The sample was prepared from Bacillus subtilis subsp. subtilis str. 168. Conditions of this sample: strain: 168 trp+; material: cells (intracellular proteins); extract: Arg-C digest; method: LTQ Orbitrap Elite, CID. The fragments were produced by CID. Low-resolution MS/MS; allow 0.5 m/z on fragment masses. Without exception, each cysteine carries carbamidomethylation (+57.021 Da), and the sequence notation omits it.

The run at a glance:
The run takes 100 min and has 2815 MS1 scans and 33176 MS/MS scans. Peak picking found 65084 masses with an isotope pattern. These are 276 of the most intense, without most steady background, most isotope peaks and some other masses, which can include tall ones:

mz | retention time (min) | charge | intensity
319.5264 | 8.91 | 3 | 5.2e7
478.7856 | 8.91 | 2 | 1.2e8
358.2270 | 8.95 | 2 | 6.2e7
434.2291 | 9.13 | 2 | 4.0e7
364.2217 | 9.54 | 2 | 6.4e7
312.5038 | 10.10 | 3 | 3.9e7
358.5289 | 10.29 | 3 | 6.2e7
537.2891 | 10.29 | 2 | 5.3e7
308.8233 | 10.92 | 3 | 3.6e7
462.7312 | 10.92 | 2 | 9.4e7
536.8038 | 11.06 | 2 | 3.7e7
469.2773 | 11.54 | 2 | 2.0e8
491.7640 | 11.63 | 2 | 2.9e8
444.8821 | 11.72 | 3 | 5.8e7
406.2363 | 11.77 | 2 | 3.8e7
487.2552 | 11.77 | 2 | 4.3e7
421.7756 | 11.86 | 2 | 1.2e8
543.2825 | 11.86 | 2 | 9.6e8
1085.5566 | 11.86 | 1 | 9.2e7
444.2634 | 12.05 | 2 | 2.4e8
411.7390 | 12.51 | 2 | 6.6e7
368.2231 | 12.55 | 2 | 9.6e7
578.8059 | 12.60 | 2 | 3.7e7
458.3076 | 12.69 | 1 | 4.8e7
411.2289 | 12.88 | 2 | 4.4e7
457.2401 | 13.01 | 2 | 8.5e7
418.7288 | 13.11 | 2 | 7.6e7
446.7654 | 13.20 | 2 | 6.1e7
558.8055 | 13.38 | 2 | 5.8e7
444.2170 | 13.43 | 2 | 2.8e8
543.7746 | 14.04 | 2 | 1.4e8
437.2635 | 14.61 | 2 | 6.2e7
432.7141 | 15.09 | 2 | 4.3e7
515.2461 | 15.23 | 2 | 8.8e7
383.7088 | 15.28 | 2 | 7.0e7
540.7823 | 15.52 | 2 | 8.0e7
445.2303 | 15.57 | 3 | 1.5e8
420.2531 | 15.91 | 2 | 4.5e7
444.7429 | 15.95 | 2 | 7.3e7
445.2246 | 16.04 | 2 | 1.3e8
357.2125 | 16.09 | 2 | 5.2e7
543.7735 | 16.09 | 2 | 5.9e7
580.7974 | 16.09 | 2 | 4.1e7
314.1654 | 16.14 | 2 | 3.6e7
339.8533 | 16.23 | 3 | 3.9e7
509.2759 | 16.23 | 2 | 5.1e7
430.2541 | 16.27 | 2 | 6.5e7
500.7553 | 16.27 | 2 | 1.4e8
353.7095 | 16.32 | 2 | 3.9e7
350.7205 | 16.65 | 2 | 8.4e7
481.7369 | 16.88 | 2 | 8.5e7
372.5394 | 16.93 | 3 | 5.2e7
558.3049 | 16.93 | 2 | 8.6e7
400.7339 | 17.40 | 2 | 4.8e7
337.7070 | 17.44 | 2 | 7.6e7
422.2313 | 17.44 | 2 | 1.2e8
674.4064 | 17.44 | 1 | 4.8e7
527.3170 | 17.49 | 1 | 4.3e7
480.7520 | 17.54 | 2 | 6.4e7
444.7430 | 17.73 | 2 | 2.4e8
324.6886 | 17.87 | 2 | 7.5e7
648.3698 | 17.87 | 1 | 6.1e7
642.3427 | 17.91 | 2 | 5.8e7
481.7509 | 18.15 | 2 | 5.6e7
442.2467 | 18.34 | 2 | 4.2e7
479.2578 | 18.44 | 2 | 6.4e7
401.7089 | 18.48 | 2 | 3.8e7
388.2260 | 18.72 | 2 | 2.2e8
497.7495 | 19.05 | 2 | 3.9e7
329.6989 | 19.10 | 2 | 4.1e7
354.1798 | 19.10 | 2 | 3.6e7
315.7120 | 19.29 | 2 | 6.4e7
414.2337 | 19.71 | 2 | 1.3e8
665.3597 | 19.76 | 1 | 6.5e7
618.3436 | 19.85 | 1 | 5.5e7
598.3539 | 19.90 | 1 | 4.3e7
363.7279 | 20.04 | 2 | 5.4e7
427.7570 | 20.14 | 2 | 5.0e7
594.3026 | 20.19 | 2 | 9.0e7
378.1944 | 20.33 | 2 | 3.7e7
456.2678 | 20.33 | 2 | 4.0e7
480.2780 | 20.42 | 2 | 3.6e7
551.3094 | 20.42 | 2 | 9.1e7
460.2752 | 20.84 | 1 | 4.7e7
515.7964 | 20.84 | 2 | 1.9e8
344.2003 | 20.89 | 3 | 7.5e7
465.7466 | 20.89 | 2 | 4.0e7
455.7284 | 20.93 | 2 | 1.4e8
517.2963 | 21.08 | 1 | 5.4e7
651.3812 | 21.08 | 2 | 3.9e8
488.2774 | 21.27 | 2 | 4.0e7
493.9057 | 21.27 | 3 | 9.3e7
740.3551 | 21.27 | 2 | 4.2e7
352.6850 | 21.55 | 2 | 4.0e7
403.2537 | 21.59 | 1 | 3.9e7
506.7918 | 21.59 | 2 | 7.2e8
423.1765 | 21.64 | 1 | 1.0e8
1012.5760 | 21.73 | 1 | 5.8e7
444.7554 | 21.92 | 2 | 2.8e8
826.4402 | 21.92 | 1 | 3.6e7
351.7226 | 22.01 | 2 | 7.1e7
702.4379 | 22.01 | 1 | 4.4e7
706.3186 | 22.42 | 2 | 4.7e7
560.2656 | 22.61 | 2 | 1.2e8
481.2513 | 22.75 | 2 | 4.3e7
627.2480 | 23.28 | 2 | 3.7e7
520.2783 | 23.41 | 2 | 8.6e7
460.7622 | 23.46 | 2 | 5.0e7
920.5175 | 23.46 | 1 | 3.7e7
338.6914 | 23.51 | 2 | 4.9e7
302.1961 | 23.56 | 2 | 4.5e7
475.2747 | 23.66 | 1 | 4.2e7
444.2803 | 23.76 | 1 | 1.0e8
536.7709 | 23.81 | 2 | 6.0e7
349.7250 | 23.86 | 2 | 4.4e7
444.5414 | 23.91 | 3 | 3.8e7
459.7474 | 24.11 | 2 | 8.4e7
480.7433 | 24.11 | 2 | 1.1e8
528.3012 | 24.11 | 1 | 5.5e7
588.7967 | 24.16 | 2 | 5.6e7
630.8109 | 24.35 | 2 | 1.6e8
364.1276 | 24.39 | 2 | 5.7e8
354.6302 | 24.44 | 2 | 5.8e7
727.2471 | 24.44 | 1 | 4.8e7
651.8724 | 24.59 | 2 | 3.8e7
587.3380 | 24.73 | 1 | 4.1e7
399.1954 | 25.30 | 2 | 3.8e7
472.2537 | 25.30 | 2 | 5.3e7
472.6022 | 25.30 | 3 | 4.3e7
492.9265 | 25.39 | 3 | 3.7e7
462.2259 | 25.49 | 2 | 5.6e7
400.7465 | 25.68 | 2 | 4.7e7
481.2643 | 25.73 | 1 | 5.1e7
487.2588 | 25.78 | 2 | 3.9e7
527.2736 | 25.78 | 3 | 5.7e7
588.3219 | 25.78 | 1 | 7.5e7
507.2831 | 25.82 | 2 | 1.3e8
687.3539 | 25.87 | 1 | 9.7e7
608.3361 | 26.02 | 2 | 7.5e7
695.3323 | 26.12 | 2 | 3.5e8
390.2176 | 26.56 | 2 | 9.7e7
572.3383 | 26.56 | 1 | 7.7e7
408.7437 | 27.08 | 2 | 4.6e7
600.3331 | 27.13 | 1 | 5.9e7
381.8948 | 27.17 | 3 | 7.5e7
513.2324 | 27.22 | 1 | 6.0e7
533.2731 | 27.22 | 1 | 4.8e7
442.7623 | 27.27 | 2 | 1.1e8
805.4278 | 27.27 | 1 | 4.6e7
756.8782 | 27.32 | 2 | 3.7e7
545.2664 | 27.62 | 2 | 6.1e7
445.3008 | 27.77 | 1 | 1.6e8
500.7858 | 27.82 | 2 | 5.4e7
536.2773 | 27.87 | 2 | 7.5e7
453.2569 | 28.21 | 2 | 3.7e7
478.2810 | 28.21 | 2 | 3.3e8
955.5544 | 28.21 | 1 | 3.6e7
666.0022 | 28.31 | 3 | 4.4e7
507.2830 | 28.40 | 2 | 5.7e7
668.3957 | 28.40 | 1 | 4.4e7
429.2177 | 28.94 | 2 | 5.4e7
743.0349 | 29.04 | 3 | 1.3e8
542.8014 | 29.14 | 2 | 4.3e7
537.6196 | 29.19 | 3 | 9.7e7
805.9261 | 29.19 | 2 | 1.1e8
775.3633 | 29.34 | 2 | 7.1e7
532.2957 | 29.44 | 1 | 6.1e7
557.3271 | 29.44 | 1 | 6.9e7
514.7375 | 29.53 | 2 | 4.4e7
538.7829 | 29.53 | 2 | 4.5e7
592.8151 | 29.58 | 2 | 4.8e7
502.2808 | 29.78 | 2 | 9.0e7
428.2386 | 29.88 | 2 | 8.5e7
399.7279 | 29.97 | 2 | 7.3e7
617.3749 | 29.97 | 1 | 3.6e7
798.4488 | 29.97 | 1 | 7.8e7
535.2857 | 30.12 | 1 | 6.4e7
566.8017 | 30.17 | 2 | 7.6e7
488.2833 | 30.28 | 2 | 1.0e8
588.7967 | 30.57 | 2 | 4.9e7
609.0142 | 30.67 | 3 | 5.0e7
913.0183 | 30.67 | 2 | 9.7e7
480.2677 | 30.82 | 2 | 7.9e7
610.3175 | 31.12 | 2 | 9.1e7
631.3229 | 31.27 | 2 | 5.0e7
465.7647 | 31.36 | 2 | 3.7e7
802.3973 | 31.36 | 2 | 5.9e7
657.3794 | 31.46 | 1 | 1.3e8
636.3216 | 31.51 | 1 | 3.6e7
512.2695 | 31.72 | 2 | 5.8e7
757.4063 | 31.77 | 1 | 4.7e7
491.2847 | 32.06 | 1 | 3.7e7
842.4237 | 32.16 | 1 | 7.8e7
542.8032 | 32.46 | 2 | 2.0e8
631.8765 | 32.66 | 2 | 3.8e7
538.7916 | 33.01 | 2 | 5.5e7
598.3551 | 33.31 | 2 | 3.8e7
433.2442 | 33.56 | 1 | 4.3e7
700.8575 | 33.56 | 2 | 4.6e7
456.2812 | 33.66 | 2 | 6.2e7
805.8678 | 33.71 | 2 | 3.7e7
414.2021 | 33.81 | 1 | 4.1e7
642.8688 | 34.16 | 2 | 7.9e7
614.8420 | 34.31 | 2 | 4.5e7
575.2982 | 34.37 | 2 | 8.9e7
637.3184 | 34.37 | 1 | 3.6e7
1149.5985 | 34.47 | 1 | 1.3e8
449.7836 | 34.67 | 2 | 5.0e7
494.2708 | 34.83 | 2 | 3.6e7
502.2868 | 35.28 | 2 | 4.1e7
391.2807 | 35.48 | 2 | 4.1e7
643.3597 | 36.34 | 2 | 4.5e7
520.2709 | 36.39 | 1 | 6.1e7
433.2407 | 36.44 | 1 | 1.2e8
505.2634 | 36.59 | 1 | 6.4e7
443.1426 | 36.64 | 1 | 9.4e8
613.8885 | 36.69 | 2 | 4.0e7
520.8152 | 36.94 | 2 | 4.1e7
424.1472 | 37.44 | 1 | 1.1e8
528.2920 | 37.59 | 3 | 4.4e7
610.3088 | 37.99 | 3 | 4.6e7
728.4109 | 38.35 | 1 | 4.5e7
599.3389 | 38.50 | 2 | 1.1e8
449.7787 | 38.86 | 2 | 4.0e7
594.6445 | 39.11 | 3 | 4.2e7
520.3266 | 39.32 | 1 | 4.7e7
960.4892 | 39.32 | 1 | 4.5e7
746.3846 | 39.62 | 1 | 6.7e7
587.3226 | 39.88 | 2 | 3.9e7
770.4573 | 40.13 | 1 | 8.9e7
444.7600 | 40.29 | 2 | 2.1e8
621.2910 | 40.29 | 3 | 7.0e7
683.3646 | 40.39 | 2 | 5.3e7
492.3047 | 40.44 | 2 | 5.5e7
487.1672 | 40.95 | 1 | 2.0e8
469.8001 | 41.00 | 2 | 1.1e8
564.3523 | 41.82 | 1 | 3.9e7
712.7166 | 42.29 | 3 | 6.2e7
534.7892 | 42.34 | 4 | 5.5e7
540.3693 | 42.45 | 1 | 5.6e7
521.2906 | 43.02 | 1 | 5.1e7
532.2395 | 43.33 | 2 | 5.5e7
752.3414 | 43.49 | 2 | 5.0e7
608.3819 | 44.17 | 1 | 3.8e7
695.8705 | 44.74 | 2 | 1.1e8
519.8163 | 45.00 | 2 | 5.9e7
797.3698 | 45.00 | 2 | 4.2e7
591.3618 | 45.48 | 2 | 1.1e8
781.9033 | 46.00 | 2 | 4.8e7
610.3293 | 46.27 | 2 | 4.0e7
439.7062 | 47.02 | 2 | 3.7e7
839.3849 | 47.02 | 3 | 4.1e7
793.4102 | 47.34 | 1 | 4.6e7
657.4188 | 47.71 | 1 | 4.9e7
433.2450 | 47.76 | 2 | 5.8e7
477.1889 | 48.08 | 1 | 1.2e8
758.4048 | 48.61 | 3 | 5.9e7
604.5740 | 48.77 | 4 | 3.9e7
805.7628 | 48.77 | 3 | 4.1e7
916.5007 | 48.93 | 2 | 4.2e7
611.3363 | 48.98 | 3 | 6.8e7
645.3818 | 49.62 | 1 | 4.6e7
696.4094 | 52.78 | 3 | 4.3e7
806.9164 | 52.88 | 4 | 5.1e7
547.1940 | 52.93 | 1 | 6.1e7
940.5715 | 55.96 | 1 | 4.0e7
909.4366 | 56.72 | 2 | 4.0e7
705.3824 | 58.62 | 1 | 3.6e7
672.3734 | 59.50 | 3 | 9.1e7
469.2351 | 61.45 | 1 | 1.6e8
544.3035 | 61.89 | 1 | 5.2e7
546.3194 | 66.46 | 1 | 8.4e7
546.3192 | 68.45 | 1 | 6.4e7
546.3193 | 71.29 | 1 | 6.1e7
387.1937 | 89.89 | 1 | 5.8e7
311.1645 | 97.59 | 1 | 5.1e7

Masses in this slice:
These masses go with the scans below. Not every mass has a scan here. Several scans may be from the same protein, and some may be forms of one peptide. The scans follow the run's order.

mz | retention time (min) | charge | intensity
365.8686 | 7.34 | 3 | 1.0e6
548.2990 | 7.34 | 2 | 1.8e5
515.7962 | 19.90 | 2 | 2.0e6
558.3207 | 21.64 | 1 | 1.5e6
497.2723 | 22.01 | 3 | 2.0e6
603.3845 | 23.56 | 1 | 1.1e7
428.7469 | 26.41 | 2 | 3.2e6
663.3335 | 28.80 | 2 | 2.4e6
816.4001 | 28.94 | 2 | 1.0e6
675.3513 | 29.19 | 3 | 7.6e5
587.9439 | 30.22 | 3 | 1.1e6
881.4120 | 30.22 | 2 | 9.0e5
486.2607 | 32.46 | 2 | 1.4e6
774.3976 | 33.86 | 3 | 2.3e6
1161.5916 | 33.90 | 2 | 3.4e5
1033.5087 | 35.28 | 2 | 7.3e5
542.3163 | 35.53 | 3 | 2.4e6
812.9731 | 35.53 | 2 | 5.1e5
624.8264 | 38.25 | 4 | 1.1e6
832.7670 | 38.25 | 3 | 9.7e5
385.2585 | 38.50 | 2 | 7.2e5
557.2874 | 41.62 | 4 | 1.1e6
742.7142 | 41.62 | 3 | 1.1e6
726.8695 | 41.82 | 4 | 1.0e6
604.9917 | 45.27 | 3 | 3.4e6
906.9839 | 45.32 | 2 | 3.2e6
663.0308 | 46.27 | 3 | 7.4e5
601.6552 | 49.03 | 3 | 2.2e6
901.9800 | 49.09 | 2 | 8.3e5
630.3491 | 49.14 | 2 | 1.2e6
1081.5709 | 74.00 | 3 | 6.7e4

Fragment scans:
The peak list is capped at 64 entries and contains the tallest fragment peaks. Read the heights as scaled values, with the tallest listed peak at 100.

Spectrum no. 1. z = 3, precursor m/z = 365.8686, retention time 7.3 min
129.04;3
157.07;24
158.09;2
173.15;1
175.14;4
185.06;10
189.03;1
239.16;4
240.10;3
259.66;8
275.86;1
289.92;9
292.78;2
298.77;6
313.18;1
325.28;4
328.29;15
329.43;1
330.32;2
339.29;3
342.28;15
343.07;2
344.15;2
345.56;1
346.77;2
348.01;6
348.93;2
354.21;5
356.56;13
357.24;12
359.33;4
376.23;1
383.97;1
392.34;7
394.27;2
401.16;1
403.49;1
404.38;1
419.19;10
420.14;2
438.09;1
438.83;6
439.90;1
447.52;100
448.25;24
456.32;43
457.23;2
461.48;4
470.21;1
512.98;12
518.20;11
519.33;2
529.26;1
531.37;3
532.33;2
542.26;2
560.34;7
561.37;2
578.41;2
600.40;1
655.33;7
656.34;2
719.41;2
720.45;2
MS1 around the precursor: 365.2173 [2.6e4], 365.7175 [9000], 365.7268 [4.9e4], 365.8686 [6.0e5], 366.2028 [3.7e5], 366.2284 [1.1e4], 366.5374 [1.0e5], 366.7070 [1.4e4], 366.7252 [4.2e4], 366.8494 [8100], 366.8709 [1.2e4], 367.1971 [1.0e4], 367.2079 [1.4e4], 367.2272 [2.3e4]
Putative IDs:
* AIQKHVEDR: almost certain
Matched peaks: a2 or y1-H2O (157.07), y1 (175.14), b2 (185.06), y4²⁺ (259.66), b5²⁺ (289.92), y5²⁺ (328.29), b6²⁺ (339.29), y8³⁺ (342.28), y6²⁺ (392.34), y3 (419.19), y3 13C (420.14), y7²⁺ (456.32), y8²⁺ (512.98), y4 (518.20), y4 13C (519.33), b5-H2O (560.34), b5-H2O 13C (561.37), y5 (655.33), y5 13C (656.34)

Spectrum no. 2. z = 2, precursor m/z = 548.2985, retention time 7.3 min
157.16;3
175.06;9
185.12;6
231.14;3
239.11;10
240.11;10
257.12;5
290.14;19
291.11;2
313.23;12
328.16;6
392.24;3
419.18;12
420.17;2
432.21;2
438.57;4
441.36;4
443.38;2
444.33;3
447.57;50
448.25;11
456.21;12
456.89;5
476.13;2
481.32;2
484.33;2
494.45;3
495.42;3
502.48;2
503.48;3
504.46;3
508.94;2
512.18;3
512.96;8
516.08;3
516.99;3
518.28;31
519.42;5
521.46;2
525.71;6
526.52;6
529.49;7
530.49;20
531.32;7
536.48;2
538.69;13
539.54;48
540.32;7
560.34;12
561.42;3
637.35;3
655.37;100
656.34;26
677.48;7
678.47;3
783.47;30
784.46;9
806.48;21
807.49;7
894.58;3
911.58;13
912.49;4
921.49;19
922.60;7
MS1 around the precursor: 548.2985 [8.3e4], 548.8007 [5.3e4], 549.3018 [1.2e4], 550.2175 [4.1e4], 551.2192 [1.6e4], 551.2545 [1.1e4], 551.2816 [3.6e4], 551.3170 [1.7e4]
Same neutral mass as scan 1, in a different charge state and at about the same time. The peaks in common include scan 1's y1, y3, y4, y5, y5²⁺, y6²⁺, y7²⁺ and y8²⁺.
Putative IDs:
* AIQKHVEDR: almost certain
Matched peaks: y1 (175.06), b2 (185.12), y2 (290.14), b3 (313.23), y5²⁺ (328.16), y6²⁺ (392.24), y3 (419.18), y3 13C (420.17), b4 (441.36), y7²⁺ (456.21), y8²⁺ (512.96), y4 (518.28), y4 13C (519.42), p-H2O²⁺ (539.54), b5-H2O (560.34), y5-H2O (637.35), y5 (655.37), y5 13C (656.34), b6 (677.48), b6 13C (678.47), y6 (783.47), y6 13C (784.46), b7 (806.48), b7 13C (807.49), y7 (911.58), y7 13C (912.49), b8 (921.49), b8 13C (922.60)

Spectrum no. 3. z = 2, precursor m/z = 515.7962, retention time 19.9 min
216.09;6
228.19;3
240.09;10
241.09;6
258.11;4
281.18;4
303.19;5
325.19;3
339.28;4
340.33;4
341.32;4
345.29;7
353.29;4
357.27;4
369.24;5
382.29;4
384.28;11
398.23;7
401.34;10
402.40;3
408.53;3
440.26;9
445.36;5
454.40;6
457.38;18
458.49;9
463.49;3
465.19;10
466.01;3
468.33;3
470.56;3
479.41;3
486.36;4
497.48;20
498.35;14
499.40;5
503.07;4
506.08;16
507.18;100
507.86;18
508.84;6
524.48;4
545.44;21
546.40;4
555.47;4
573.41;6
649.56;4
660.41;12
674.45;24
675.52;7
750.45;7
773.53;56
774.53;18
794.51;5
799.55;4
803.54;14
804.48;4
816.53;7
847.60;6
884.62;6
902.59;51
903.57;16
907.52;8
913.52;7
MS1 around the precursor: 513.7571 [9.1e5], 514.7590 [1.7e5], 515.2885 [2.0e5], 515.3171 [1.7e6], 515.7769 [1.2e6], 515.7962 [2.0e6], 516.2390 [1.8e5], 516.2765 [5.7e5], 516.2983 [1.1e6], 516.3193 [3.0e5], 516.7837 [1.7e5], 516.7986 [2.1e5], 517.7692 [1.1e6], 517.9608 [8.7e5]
Putative IDs:
* KEVESLIGR: almost certain
Matched peaks: b2-H2O (240.09), b3-H2O (339.28), b3-NH3 (340.33), y3 (345.29), b3 (357.27), b4-H2O (468.33), b4 (486.36), p-H2O²⁺ (507.18), y5 (545.44), y5 13C (546.40), b5 (573.41), y6 (674.45), y6 13C (675.52), y7 (773.53), y7 13C (774.53), b7 (799.55), y8-H2O (884.62), y8 (902.59), y8 13C (903.57)

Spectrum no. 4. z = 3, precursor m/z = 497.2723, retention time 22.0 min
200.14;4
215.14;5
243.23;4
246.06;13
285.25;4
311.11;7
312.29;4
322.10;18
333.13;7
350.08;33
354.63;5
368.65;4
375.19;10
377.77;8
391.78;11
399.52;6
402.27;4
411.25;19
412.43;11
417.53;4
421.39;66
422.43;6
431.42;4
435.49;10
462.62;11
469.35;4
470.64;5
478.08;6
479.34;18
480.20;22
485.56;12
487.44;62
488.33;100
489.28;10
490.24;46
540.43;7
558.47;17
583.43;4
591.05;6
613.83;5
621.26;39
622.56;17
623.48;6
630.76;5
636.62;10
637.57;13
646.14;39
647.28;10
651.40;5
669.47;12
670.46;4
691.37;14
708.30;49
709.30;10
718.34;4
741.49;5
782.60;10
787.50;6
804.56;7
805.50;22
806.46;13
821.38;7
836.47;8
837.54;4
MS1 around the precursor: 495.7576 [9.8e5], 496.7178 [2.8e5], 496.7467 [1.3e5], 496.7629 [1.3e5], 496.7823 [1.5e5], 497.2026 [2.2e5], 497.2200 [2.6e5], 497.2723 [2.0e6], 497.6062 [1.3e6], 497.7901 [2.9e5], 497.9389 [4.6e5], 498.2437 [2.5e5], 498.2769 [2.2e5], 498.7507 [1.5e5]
Putative IDs:
* AKKVIELSMDEAR: almost certain
Matched peaks: b2 (200.14), y2 (246.06), y6²⁺ (354.63), y3 (375.19), b7²⁺ (391.78), y7²⁺ (411.25), b8²⁺ (435.49), y4 (490.24), b5 (540.43), b10²⁺ (558.47), y5 (621.26), y11²⁺ (646.14), b6-H2O (651.40), b6 (669.47), b6 13C (670.46), y6 (708.30), y6 13C (709.30), b7 (782.60), y7 (821.38)

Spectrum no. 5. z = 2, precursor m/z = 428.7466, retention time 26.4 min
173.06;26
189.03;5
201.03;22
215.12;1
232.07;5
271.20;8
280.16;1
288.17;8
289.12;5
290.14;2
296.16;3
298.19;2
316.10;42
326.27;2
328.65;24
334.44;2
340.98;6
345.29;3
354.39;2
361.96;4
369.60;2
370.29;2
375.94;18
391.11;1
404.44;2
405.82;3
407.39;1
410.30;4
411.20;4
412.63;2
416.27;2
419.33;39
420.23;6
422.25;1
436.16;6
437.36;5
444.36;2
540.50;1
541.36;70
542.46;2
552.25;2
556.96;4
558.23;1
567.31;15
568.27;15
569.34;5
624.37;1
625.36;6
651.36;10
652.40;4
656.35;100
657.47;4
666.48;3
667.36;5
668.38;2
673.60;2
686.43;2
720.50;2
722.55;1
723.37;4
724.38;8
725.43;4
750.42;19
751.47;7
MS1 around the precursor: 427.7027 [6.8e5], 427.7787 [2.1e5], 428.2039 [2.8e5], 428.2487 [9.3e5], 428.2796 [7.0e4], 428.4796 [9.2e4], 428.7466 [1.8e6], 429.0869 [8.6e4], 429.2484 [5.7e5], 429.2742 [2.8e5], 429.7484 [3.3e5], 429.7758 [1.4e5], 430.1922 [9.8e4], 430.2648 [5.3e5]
Putative IDs:
* SLDPVIGR: almost certain
Matched peaks: a2 (173.06), b2 (201.03), y2 (232.07), y5²⁺ (271.20), a3 (288.17), b3 (316.10), y6²⁺ (328.65), y3 (345.29), p-H2O²⁺ (419.33), y4 (444.36), y5 (541.36), y5 13C (542.46), b6 (625.36), y6 (656.35), y6 13C (657.47)

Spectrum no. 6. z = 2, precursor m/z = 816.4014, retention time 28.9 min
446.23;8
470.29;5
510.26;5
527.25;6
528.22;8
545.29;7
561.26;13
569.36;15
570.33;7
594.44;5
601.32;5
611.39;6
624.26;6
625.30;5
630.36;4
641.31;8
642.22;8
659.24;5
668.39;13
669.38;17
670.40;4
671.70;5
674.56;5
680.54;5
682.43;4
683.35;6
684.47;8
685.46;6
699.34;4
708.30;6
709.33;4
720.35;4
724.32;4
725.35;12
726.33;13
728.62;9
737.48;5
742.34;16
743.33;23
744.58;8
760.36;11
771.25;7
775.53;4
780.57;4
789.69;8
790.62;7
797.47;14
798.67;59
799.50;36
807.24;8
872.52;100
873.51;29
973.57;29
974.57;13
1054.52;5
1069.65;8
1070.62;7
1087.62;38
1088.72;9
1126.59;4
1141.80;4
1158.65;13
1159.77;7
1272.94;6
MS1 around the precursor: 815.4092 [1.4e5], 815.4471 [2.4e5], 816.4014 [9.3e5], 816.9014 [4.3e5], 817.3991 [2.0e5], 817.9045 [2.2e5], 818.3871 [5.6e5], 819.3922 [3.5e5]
Putative IDs:
* GTNSNANTPTLDSLAR: almost certain
Matched peaks: b6-H2O (527.25), b6-NH3 (528.22), b6 (545.29), y5 (561.26), b7-H2O (641.31), b7 (659.24), y6 (674.56), y14-H2O²⁺ (728.62), y14²⁺ (737.48), b8-H2O (742.34), b8-NH3 (743.33), b8 (760.36), y7 (775.53), y8 (872.52), y8 13C (873.51), y9 (973.57), y9 13C (974.57), b11-NH3 (1054.52), y10-H2O (1069.65), y10 (1087.62), y10 13C (1088.72), y11 (1158.65), y11 13C (1159.77)

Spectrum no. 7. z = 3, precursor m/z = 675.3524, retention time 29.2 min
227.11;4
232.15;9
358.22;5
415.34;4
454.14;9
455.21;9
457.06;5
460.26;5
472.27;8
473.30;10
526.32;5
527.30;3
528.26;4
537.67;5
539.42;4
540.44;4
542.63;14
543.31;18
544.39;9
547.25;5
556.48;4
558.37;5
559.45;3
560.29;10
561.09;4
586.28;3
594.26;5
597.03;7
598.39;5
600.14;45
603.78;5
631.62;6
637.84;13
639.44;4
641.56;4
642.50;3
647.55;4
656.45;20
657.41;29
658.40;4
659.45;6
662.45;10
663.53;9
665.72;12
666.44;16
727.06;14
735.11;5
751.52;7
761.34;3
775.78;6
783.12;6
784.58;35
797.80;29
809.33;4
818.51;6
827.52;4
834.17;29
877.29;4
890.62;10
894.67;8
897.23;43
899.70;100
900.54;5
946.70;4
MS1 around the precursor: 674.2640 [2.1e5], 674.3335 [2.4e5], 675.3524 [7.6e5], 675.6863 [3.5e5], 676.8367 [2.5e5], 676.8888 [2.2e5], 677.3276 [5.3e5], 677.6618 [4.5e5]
Putative IDs:
* IIMVDSYKKQGVSDLDGR: almost certain
Matched peaks: b2 (227.11), y2 (232.15), b3 (358.22), b12³⁺ (455.21), y4 (460.26), b15³⁺ (560.29), y16³⁺ (600.14), y17³⁺ (637.84), b6 (659.45), y6 (662.45), y13²⁺ (727.06), y7 (761.34), b14²⁺ (783.12), y14²⁺ (784.58), y8 (818.51), y15²⁺ (834.17), y16-H2O²⁺ (890.62), b16²⁺ (897.23), y16²⁺ (899.70)

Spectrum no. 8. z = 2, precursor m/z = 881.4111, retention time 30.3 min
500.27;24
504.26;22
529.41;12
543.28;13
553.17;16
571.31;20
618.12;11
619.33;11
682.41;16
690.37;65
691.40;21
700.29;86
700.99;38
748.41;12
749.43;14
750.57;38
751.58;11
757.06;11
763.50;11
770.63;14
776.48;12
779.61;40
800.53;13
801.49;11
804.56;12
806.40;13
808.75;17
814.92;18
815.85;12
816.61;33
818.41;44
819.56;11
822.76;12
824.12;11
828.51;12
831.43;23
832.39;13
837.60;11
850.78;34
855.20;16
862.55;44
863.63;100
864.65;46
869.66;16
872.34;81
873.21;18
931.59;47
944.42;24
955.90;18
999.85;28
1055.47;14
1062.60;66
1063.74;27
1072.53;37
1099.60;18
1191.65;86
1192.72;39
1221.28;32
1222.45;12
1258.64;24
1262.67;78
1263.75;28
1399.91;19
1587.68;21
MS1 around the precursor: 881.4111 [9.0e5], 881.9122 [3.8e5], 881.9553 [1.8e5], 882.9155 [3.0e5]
Putative IDs:
* GFGTHAEMLQGETLDR: almost certain
Matched peaks: b5 (500.27), y4 (504.26), a6 (543.28), b6 (571.31), b7-H2O (682.41), y6 (690.37), y6 13C (691.40), b7 (700.29), y14²⁺ (779.61), y7-H2O (800.53), y7 (818.41), y7 13C (819.56), b8 (831.43), b8 13C (832.39), p-H2O²⁺ (872.34), y8 (931.59), b9 (944.42), b10-NH3 (1055.47), y9 (1062.60), y9 13C (1063.74), b10 (1072.53), y10 (1191.65), y10 13C (1192.72), b12 (1258.64), y11 (1262.67), y11 13C (1263.75), b15 (1587.68)

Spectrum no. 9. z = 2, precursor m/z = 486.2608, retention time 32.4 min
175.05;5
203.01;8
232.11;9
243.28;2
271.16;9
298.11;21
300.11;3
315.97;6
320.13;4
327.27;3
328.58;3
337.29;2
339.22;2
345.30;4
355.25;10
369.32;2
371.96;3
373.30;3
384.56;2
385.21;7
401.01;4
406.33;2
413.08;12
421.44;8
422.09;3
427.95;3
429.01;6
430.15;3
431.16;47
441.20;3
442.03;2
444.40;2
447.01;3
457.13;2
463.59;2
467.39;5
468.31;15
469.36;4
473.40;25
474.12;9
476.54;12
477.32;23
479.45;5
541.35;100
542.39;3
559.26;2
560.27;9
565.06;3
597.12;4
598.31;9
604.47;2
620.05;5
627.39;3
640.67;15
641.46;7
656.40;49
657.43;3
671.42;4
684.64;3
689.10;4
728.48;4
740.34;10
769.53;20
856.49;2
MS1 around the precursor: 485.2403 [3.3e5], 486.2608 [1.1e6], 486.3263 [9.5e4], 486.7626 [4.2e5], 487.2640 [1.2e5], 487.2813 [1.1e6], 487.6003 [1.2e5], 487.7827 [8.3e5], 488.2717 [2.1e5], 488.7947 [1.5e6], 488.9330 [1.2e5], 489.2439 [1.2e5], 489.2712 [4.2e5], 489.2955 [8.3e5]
Compared with scan 5, this peptide measures about 115.03 Da heavier. The peaks in common include that scan's y2, y3, y5, y5²⁺ and y6. Shifted by that mass: scan 5's b3 to 431.16 (b4 here), b6 to 740.34 (b7 here).
Putative IDs:
* DSLDPVIGR: almost certain
Matched peaks: b2 (203.01), y2 (232.11), y5²⁺ (271.16), b3-H2O (298.11), y3-H2O (327.27), y3 (345.30), b4-H2O (413.08), b4 (431.16), p-H2O²⁺ (477.32), y5 (541.35), y5 13C (542.39), b6 (627.39), y6 (656.40), y6 13C (657.43), b7 (740.34), y7 (769.53), y8 (856.49)

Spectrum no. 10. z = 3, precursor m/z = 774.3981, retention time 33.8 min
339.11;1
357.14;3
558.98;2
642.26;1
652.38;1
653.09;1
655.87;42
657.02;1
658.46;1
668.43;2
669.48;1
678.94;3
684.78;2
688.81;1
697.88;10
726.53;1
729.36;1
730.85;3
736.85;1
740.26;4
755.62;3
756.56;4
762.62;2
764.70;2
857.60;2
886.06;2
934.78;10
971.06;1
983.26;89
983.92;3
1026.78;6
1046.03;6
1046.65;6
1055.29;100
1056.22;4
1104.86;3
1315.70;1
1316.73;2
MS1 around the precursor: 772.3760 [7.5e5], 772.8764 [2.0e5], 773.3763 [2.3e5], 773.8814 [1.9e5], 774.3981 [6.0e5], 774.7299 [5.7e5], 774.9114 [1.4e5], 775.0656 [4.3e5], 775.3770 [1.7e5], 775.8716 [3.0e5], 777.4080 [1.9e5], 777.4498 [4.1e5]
Putative IDs:
* LVGSPPGYVGYDEGGQLTEKVR: highly likely
Matched peaks: b4 (357.14), y18³⁺ (655.87), y19³⁺ (684.78), y12²⁺ (697.88), y17²⁺ (934.78), y18²⁺ (983.26), y19²⁺ (1026.78), y20-H2O²⁺ (1046.03), y20²⁺ (1055.29), y21²⁺ (1104.86), b13-H2O (1316.73)

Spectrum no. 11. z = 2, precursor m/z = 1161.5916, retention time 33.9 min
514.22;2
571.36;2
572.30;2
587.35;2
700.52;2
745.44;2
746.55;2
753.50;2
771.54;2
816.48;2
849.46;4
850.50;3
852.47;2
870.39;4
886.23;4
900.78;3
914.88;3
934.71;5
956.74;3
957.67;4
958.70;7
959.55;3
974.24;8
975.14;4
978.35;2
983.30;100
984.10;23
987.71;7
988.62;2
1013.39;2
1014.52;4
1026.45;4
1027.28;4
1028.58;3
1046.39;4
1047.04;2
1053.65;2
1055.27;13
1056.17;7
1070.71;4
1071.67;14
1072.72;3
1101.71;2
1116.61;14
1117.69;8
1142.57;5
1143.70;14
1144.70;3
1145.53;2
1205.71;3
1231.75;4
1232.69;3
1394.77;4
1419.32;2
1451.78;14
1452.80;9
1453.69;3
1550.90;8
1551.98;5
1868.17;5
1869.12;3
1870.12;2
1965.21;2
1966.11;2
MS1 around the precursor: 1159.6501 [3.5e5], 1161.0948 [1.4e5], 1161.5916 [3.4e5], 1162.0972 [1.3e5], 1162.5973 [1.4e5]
Putative IDs:
* LVGSPPGYVGYDEGGQLTEKVR picked at isotope +1: almost certain
Matched peaks: y6 (745.44), b8-H2O (753.50), b8 (771.54), b9-H2O (852.47), y16²⁺ (886.23), y17²⁺ (934.71), y18²⁺ (983.30), y9 (987.71), y9 13C (988.62), y20²⁺ (1055.27), y10 (1116.61), y10 13C (1117.69), b12 (1205.71), y11 (1231.75), y11 13C (1232.69), y12 (1394.77), y13 (1451.78), y13 13C (1452.80), y14 (1550.90), y14 13C (1551.98), y17 (1868.17), y17 13C (1869.12)

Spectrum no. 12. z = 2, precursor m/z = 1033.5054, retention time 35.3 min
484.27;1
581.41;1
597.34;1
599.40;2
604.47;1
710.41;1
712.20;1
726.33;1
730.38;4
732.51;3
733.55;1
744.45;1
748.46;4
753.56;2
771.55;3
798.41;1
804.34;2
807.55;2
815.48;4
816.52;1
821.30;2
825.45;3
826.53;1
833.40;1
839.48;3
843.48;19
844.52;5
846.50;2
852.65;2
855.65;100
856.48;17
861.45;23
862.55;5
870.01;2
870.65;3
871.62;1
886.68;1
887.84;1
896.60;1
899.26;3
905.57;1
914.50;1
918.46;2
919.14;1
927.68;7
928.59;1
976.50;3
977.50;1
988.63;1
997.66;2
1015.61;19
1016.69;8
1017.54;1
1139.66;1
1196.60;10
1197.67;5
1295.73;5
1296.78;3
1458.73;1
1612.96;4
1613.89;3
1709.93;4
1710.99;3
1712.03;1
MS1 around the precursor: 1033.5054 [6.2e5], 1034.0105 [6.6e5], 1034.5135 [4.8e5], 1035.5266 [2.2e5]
Putative IDs:
* LVGSPPGYVGYDEGGQLTEK: almost certain
Matched peaks: y7 (732.51), y7 13C (733.55), b8-H2O (753.56), b8 (771.55), y8-H2O (843.48), y16²⁺ (855.65), y8 (861.45), y8 13C (862.55), b9 (870.65), b9 13C (871.62), y17²⁺ (899.26), y9 (976.50), y9 13C (977.50), y11 (1196.60), y11 13C (1197.67), y12 (1295.73), y12 13C (1296.78), y15 (1612.96), y15 13C (1613.89), y16 (1709.93), y16 13C (1710.99)

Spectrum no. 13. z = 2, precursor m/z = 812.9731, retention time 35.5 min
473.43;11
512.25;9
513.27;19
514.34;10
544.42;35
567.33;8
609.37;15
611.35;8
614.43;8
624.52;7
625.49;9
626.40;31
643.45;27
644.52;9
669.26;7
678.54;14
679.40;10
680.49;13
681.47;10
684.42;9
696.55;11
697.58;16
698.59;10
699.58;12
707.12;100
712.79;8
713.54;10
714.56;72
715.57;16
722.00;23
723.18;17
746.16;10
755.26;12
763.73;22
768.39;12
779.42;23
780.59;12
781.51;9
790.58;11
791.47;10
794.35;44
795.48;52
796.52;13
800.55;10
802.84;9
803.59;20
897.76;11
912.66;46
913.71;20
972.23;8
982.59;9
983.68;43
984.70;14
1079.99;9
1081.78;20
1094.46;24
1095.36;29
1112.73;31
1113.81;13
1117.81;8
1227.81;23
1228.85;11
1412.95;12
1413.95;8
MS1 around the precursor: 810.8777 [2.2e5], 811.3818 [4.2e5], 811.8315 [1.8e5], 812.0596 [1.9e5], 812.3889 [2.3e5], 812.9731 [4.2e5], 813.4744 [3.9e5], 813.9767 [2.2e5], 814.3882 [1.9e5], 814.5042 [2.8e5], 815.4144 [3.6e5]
Putative IDs:
* VIGQDEAVVAVAKAVR: almost certain
Matched peaks: y4 (473.43), b5 (513.27), y5 (544.42), y12²⁺ or a6 (614.43), b6-H2O (624.52), y6-H2O (625.49), y6 (643.45), y6 13C (644.52), y13-H2O²⁺ (669.26), y13²⁺ (678.54), y7-H2O (696.55), y14²⁺ (707.12), b7 (713.54), y7 (714.56), y7 13C (715.57), y15²⁺ (763.73), b8-NH3 (795.48), y9 (912.66), y9 13C (913.71), b10 (982.59), y10 (983.68), y10 13C (984.70), b11 (1081.78), y11 (1112.73), y11 13C (1113.81), y12 (1227.81), y12 13C (1228.85), y14 (1412.95), y14 13C (1413.95)

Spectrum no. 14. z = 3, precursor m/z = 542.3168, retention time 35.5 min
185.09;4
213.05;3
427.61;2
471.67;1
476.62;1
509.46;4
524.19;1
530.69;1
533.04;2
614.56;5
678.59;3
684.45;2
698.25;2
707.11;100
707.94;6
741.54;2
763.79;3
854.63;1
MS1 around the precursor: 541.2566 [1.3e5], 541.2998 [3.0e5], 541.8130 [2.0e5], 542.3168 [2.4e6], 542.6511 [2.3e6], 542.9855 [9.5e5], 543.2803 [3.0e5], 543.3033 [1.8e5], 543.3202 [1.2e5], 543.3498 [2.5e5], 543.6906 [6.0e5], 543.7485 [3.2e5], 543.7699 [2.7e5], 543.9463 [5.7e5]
The same neutral mass as scan 13, in a different charge state and at about the same time. The peaks in common include that scan's y13²⁺, y14²⁺ and y15²⁺.
Putative IDs:
* VIGQDEAVVAVAKAVR: highly likely
Matched peaks: a2 (185.09), b2 (213.05), y15³⁺ (509.46), y12²⁺ (614.56), y13²⁺ (678.59), y14²⁺ (707.11), y15²⁺ (763.79)

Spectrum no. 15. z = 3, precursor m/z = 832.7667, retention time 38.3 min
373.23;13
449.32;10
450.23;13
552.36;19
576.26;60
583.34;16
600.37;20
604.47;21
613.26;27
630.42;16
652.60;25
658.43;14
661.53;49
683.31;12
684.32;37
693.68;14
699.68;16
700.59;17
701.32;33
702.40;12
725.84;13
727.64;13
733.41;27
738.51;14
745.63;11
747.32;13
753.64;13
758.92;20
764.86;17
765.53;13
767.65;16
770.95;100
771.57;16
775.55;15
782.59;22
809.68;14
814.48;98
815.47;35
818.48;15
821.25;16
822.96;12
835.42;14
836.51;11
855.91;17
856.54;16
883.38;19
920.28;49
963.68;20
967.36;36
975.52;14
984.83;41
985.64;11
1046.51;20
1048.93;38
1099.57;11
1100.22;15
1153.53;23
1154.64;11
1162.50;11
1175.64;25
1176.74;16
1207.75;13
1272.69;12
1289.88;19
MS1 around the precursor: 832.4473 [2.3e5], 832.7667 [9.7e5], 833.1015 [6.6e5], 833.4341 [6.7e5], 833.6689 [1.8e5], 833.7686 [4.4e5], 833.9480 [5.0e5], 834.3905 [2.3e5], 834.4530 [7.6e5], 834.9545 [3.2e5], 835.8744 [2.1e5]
Putative IDs:
* ADLTKEKFIENPFKPGETLYR: almost certain
Matched peaks: y4 (552.36), y10²⁺ (604.47), b6 (658.43), y11²⁺ (661.53), y17³⁺ (699.68), y12²⁺ (725.84), y18³⁺ (733.41), y6 (738.51), b13²⁺ (767.65), y19³⁺ (770.95), y13²⁺ (782.59), y7-NH3 (818.48), y7 (835.42), y14²⁺ (855.91), y15²⁺ (920.28), y8 (963.68), y16²⁺ (984.83), b9 (1046.51), y17²⁺ (1048.93), y18²⁺ (1099.57), b10 (1175.64), b10 13C (1176.74), y10 (1207.75), b11 (1289.88)

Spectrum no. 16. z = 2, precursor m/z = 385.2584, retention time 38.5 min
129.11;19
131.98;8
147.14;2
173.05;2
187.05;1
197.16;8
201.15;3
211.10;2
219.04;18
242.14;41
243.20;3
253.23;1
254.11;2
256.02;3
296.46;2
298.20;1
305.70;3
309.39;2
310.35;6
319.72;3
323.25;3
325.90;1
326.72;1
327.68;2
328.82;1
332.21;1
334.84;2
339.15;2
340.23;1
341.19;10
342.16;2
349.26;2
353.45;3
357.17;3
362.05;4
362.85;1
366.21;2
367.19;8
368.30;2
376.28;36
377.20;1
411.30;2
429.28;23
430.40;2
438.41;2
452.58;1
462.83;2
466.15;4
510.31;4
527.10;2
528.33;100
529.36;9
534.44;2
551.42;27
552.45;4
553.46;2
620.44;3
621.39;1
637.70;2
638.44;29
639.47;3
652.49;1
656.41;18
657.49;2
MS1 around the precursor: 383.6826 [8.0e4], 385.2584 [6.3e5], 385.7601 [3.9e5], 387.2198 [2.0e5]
Putative IDs:
* IKVPLSL: almost certain
Matched peaks: y1 (131.98), y2-H2O (201.15), y2 (219.04), b2 (242.14), b3-H2O (323.25), b3 (341.19), p-H2O²⁺ (376.28), y4-H2O (411.30), y4 (429.28), y4 13C (430.40), y5-H2O (510.31), y5 (528.33), y5 13C (529.36), b5-NH3 (534.44), b5 (551.42), b5 13C (552.45), b6-H2O (620.44), b6 (638.44), y6 (656.41), y6 13C (657.49)

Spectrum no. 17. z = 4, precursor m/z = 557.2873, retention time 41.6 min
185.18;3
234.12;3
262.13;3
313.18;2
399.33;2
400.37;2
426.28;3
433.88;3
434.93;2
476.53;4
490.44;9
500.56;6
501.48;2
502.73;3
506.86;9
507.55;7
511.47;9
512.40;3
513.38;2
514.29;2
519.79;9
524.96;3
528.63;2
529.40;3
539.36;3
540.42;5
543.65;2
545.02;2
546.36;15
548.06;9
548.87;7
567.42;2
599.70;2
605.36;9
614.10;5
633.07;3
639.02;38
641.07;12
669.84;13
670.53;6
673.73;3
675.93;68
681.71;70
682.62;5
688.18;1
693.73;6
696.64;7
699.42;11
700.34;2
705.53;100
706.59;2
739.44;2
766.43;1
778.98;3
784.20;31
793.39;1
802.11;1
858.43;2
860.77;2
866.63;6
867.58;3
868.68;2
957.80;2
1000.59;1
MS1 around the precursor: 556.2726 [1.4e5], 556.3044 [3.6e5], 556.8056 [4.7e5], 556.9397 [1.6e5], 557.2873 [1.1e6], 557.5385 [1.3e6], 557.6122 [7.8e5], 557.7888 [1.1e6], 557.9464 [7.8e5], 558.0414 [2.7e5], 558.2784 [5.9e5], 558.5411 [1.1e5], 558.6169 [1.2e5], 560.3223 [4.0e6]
Putative IDs:
* IAQTETDKLLNMENILHSR: highly likely
Matched peaks: b2 (185.18), y2 (262.13), b3 (313.18), y3 (399.33), y12³⁺ (490.44), y16³⁺ (639.02), y11²⁺ (670.53), y17³⁺ (681.71), y18-H2O³⁺ or y18-NH3³⁺ (699.42), y6 (739.44)

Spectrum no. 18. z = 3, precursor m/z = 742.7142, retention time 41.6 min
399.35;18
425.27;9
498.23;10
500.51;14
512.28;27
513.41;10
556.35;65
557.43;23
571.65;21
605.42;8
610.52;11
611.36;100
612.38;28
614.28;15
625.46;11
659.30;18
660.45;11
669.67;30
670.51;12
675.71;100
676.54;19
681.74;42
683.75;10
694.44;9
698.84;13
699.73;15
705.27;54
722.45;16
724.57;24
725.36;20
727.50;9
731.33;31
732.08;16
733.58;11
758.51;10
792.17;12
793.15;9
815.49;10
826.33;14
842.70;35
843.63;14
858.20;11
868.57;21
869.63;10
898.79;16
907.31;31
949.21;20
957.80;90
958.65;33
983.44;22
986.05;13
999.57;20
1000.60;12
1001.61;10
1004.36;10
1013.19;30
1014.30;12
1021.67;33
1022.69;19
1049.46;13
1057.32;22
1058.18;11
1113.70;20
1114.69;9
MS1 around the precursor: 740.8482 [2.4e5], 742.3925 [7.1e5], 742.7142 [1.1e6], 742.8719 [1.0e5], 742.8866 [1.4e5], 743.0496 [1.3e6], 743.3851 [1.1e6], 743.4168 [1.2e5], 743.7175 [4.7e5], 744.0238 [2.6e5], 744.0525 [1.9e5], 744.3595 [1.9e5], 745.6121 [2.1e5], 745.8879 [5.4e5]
Putative IDs:
* IAQTETDKLLNMENILHSR: highly likely
Matched peaks: y3 (399.35), y4 (512.28), y4 13C (513.41), y5 (625.46), y17³⁺ (681.74), y18³⁺ (705.27), y6-NH3 (722.45), y13²⁺ (792.17), y14²⁺ (842.70), b15²⁺ (858.20), y7 (868.57), y7 13C (869.63), y15²⁺ (907.31), y16²⁺ (957.80), y8 (999.57), y17²⁺ (1021.67), y18²⁺ (1057.32), b10 or y9 (1113.70)

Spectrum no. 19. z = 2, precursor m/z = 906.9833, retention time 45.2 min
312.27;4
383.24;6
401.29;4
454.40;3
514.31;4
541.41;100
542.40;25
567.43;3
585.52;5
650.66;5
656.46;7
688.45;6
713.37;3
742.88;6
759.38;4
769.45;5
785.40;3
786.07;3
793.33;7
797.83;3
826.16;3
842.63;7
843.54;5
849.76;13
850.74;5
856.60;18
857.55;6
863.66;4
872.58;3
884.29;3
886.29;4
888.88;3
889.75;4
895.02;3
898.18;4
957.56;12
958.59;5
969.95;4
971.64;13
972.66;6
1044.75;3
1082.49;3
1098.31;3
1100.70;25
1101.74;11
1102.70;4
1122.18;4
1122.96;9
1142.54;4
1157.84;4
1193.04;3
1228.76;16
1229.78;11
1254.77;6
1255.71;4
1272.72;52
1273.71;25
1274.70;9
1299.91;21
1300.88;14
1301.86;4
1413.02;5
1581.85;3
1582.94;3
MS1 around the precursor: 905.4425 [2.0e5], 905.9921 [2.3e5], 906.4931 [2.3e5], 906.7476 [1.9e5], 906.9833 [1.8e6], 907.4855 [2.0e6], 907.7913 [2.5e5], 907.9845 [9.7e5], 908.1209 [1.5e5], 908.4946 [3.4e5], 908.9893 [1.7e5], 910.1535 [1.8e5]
Compared with scan 9, this peptide measures about 841.44 Da heavier. Recurring here: that scan's y5, y6, y7 and y8. Shifted by that mass: scan 9's b2 to 1044.75 (b10 here), b4 to 1272.72 (b12 here), b7 to 1581.85 (b15 here).
Putative IDs:
* DLTAIAKEDSLDPVIGR: almost certain
Matched peaks: b3-H2O (312.27), b4-H2O (383.24), b4 (401.29), b5 (514.31), y5 (541.41), y5 13C (542.40), b6-H2O (567.43), b6 (585.52), y6 (656.46), b7 (713.37), y7 (769.45), b8 (842.63), y16²⁺ (849.76), y8 (856.60), y8 13C (857.55), p-H2O²⁺ (898.18), b9 (957.56), b9 13C (958.59), y9 (971.64), y9 13C (972.66), b10 (1044.75), y10 (1100.70), y10 13C (1101.74), b11 (1157.84), y11 (1228.76), y11 13C (1229.78), b12-H2O (1254.77), b12 (1272.72), b12 13C (1273.71), y12 (1299.91), y12 13C (1300.88), y13 (1413.02), b15 (1581.85), b15 13C (1582.94)

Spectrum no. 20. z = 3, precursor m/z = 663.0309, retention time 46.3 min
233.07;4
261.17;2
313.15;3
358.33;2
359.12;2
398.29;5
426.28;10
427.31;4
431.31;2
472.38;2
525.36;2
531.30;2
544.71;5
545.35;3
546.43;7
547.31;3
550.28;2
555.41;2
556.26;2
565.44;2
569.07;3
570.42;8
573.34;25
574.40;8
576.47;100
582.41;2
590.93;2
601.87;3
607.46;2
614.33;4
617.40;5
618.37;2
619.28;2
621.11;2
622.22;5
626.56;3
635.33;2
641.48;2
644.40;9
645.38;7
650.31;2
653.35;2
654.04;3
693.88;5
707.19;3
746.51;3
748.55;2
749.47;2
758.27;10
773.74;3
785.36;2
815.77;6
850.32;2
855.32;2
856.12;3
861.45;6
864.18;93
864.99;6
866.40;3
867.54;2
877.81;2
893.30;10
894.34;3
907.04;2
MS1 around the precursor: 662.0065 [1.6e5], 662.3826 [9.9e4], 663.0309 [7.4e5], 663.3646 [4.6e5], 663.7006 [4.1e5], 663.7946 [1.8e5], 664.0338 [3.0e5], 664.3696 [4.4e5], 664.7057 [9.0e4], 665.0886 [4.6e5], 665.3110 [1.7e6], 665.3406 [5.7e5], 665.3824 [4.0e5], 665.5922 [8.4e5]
Putative IDs:
* FLPDKAIDLIDEAGSKVR: almost certain
Matched peaks: b2 (261.17), b3 (358.33), y5 (546.43), y5 13C (547.31), a5 (573.34), y16³⁺ (576.47), y11²⁺ (601.87), y6 (617.40), y6 13C (618.37), a6 (644.40), y7 (746.51), y14²⁺ (758.27), y8 (861.45), y16²⁺ (864.18)

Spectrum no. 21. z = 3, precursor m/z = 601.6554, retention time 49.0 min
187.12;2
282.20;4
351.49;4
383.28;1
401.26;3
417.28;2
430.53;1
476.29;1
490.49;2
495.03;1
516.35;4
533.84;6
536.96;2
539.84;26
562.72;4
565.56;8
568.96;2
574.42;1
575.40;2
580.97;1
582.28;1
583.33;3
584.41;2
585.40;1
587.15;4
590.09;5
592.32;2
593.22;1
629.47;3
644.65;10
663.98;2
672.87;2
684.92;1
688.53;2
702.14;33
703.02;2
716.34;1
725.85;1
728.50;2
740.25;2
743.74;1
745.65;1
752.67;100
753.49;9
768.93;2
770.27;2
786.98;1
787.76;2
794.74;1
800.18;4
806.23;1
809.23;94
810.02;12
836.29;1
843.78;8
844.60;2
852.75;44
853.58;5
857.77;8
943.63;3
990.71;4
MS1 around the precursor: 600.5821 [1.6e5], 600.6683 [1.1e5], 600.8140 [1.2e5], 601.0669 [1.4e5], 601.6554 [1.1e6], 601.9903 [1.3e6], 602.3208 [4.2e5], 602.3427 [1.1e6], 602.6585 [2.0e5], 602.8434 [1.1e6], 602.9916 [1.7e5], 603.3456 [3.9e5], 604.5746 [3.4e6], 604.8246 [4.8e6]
Putative IDs:
* VSITDDAIEAAVKLSDR: almost certain
Matched peaks: b2 (187.12), b3-H2O (282.20), b4 (401.26), b5 (516.35), y15³⁺ (539.84), y11²⁺ (587.15), y12²⁺ (644.65), y13²⁺ (702.14), y14²⁺ (752.67), y15²⁺ (809.23), y16²⁺ (852.75)

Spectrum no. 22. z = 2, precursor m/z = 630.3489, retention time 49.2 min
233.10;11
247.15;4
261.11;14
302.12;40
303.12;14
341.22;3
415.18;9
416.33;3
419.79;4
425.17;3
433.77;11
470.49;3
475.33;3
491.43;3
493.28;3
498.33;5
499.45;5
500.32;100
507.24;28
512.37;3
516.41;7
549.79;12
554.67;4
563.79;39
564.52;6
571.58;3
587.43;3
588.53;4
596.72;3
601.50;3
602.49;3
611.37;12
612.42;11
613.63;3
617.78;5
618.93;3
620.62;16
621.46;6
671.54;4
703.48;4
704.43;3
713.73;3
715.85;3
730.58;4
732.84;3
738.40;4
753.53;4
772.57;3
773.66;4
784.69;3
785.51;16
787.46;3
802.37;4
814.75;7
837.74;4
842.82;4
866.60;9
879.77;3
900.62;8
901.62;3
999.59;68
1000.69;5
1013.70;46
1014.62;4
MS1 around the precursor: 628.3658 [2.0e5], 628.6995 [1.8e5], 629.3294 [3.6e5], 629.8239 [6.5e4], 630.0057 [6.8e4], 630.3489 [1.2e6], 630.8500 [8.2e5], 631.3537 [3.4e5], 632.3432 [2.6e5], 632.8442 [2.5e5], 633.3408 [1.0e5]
Putative IDs:
* FLPDKAIDLID: almost certain
Matched peaks: a2 (233.10), y2 (247.15), b2 (261.11), y4 (475.33), y9²⁺ (500.32), b9²⁺ (507.24), b10²⁺ (563.79), b5 (601.50), b7 (785.51), y7 (787.46), b8 (900.62), b8 13C (901.62), y9 (999.59), y9 13C (1000.69), b9 (1013.70), b9 13C (1014.62)

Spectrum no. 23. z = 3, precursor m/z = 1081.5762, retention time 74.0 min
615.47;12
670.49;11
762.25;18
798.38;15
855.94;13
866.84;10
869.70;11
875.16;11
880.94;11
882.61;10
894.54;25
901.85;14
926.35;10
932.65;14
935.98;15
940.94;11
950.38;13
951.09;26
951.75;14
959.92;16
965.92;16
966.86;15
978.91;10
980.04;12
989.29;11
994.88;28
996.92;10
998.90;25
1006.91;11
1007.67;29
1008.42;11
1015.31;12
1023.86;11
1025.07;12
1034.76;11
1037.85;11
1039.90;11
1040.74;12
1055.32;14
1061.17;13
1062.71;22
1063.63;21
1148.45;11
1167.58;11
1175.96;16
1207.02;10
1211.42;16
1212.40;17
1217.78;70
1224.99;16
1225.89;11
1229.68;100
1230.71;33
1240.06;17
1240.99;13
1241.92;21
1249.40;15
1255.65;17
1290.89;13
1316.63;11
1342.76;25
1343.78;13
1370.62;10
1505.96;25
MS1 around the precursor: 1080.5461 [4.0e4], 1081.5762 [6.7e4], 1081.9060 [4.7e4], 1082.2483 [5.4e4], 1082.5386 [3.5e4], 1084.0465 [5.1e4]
Putative IDs: none found

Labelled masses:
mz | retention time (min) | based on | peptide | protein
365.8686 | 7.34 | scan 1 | AIQKHVEDR | clpC
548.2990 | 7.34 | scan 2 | AIQKHVEDR | clpC
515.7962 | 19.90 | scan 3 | KEVESLIGR | clpC
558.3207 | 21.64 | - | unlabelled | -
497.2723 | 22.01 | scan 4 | AKKVIELSMDEAR | clpC
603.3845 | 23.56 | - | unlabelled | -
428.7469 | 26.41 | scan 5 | SLDPVIGR | clpC
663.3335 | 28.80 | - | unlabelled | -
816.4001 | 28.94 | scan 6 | GTNSNANTPTLDSLAR | clpC
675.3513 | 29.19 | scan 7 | IIMVDSYKKQGVSDLDGR | srfAC
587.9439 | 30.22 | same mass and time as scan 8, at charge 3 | GFGTHAEMLQGETLDR | srfAC
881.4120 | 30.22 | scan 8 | GFGTHAEMLQGETLDR | srfAC
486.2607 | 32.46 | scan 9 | DSLDPVIGR | clpC
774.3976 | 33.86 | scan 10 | LVGSPPGYVGYDEGGQLTEKVR | clpC
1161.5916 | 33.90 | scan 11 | LVGSPPGYVGYDEGGQLTEKVR picked at isotope +1 | clpC
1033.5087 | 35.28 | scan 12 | LVGSPPGYVGYDEGGQLTEK | clpC
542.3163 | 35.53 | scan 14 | VIGQDEAVVAVAKAVR | clpC
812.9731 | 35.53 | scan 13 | VIGQDEAVVAVAKAVR | clpC
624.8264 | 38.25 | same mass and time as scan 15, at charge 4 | ADLTKEKFIENPFKPGETLYR | srfAC
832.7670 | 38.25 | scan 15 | ADLTKEKFIENPFKPGETLYR | srfAC
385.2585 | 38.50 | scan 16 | IKVPLSL | degS
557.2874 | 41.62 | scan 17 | IAQTETDKLLNMENILHSR | clpC
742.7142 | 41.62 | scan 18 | IAQTETDKLLNMENILHSR | clpC
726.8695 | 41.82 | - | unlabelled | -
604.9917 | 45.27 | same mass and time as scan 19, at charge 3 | DLTAIAKEDSLDPVIGR | clpC
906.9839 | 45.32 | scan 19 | DLTAIAKEDSLDPVIGR | clpC
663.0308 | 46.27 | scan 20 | FLPDKAIDLIDEAGSKVR | clpC
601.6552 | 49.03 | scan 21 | VSITDDAIEAAVKLSDR | clpC
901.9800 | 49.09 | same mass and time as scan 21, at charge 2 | VSITDDAIEAAVKLSDR | clpC
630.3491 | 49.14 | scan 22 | FLPDKAIDLID | clpC
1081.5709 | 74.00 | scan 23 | unlabelled | -

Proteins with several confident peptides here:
- Scans 1, 2, 3, 4, 5, 6, 9, 10, 11, 12, 13, 14, 17, 18, 19, 20, 21 and 22: 14 peptides of Negative regulator of genetic competence ClpC/MecB (clpC, P37571). These scans cover residues 62-70, 84-96, 153-185, 364-380, 386-403, 491-525, 586-607 and 768-776 of its 810 residues.
- Scans 7, 8 and 15: 3 peptides of Surfactin synthase subunit 3 (srfAC, Q08787). These scans cover residues 821-841, 1143-1160 and 1243-1258 of its 1275 residues.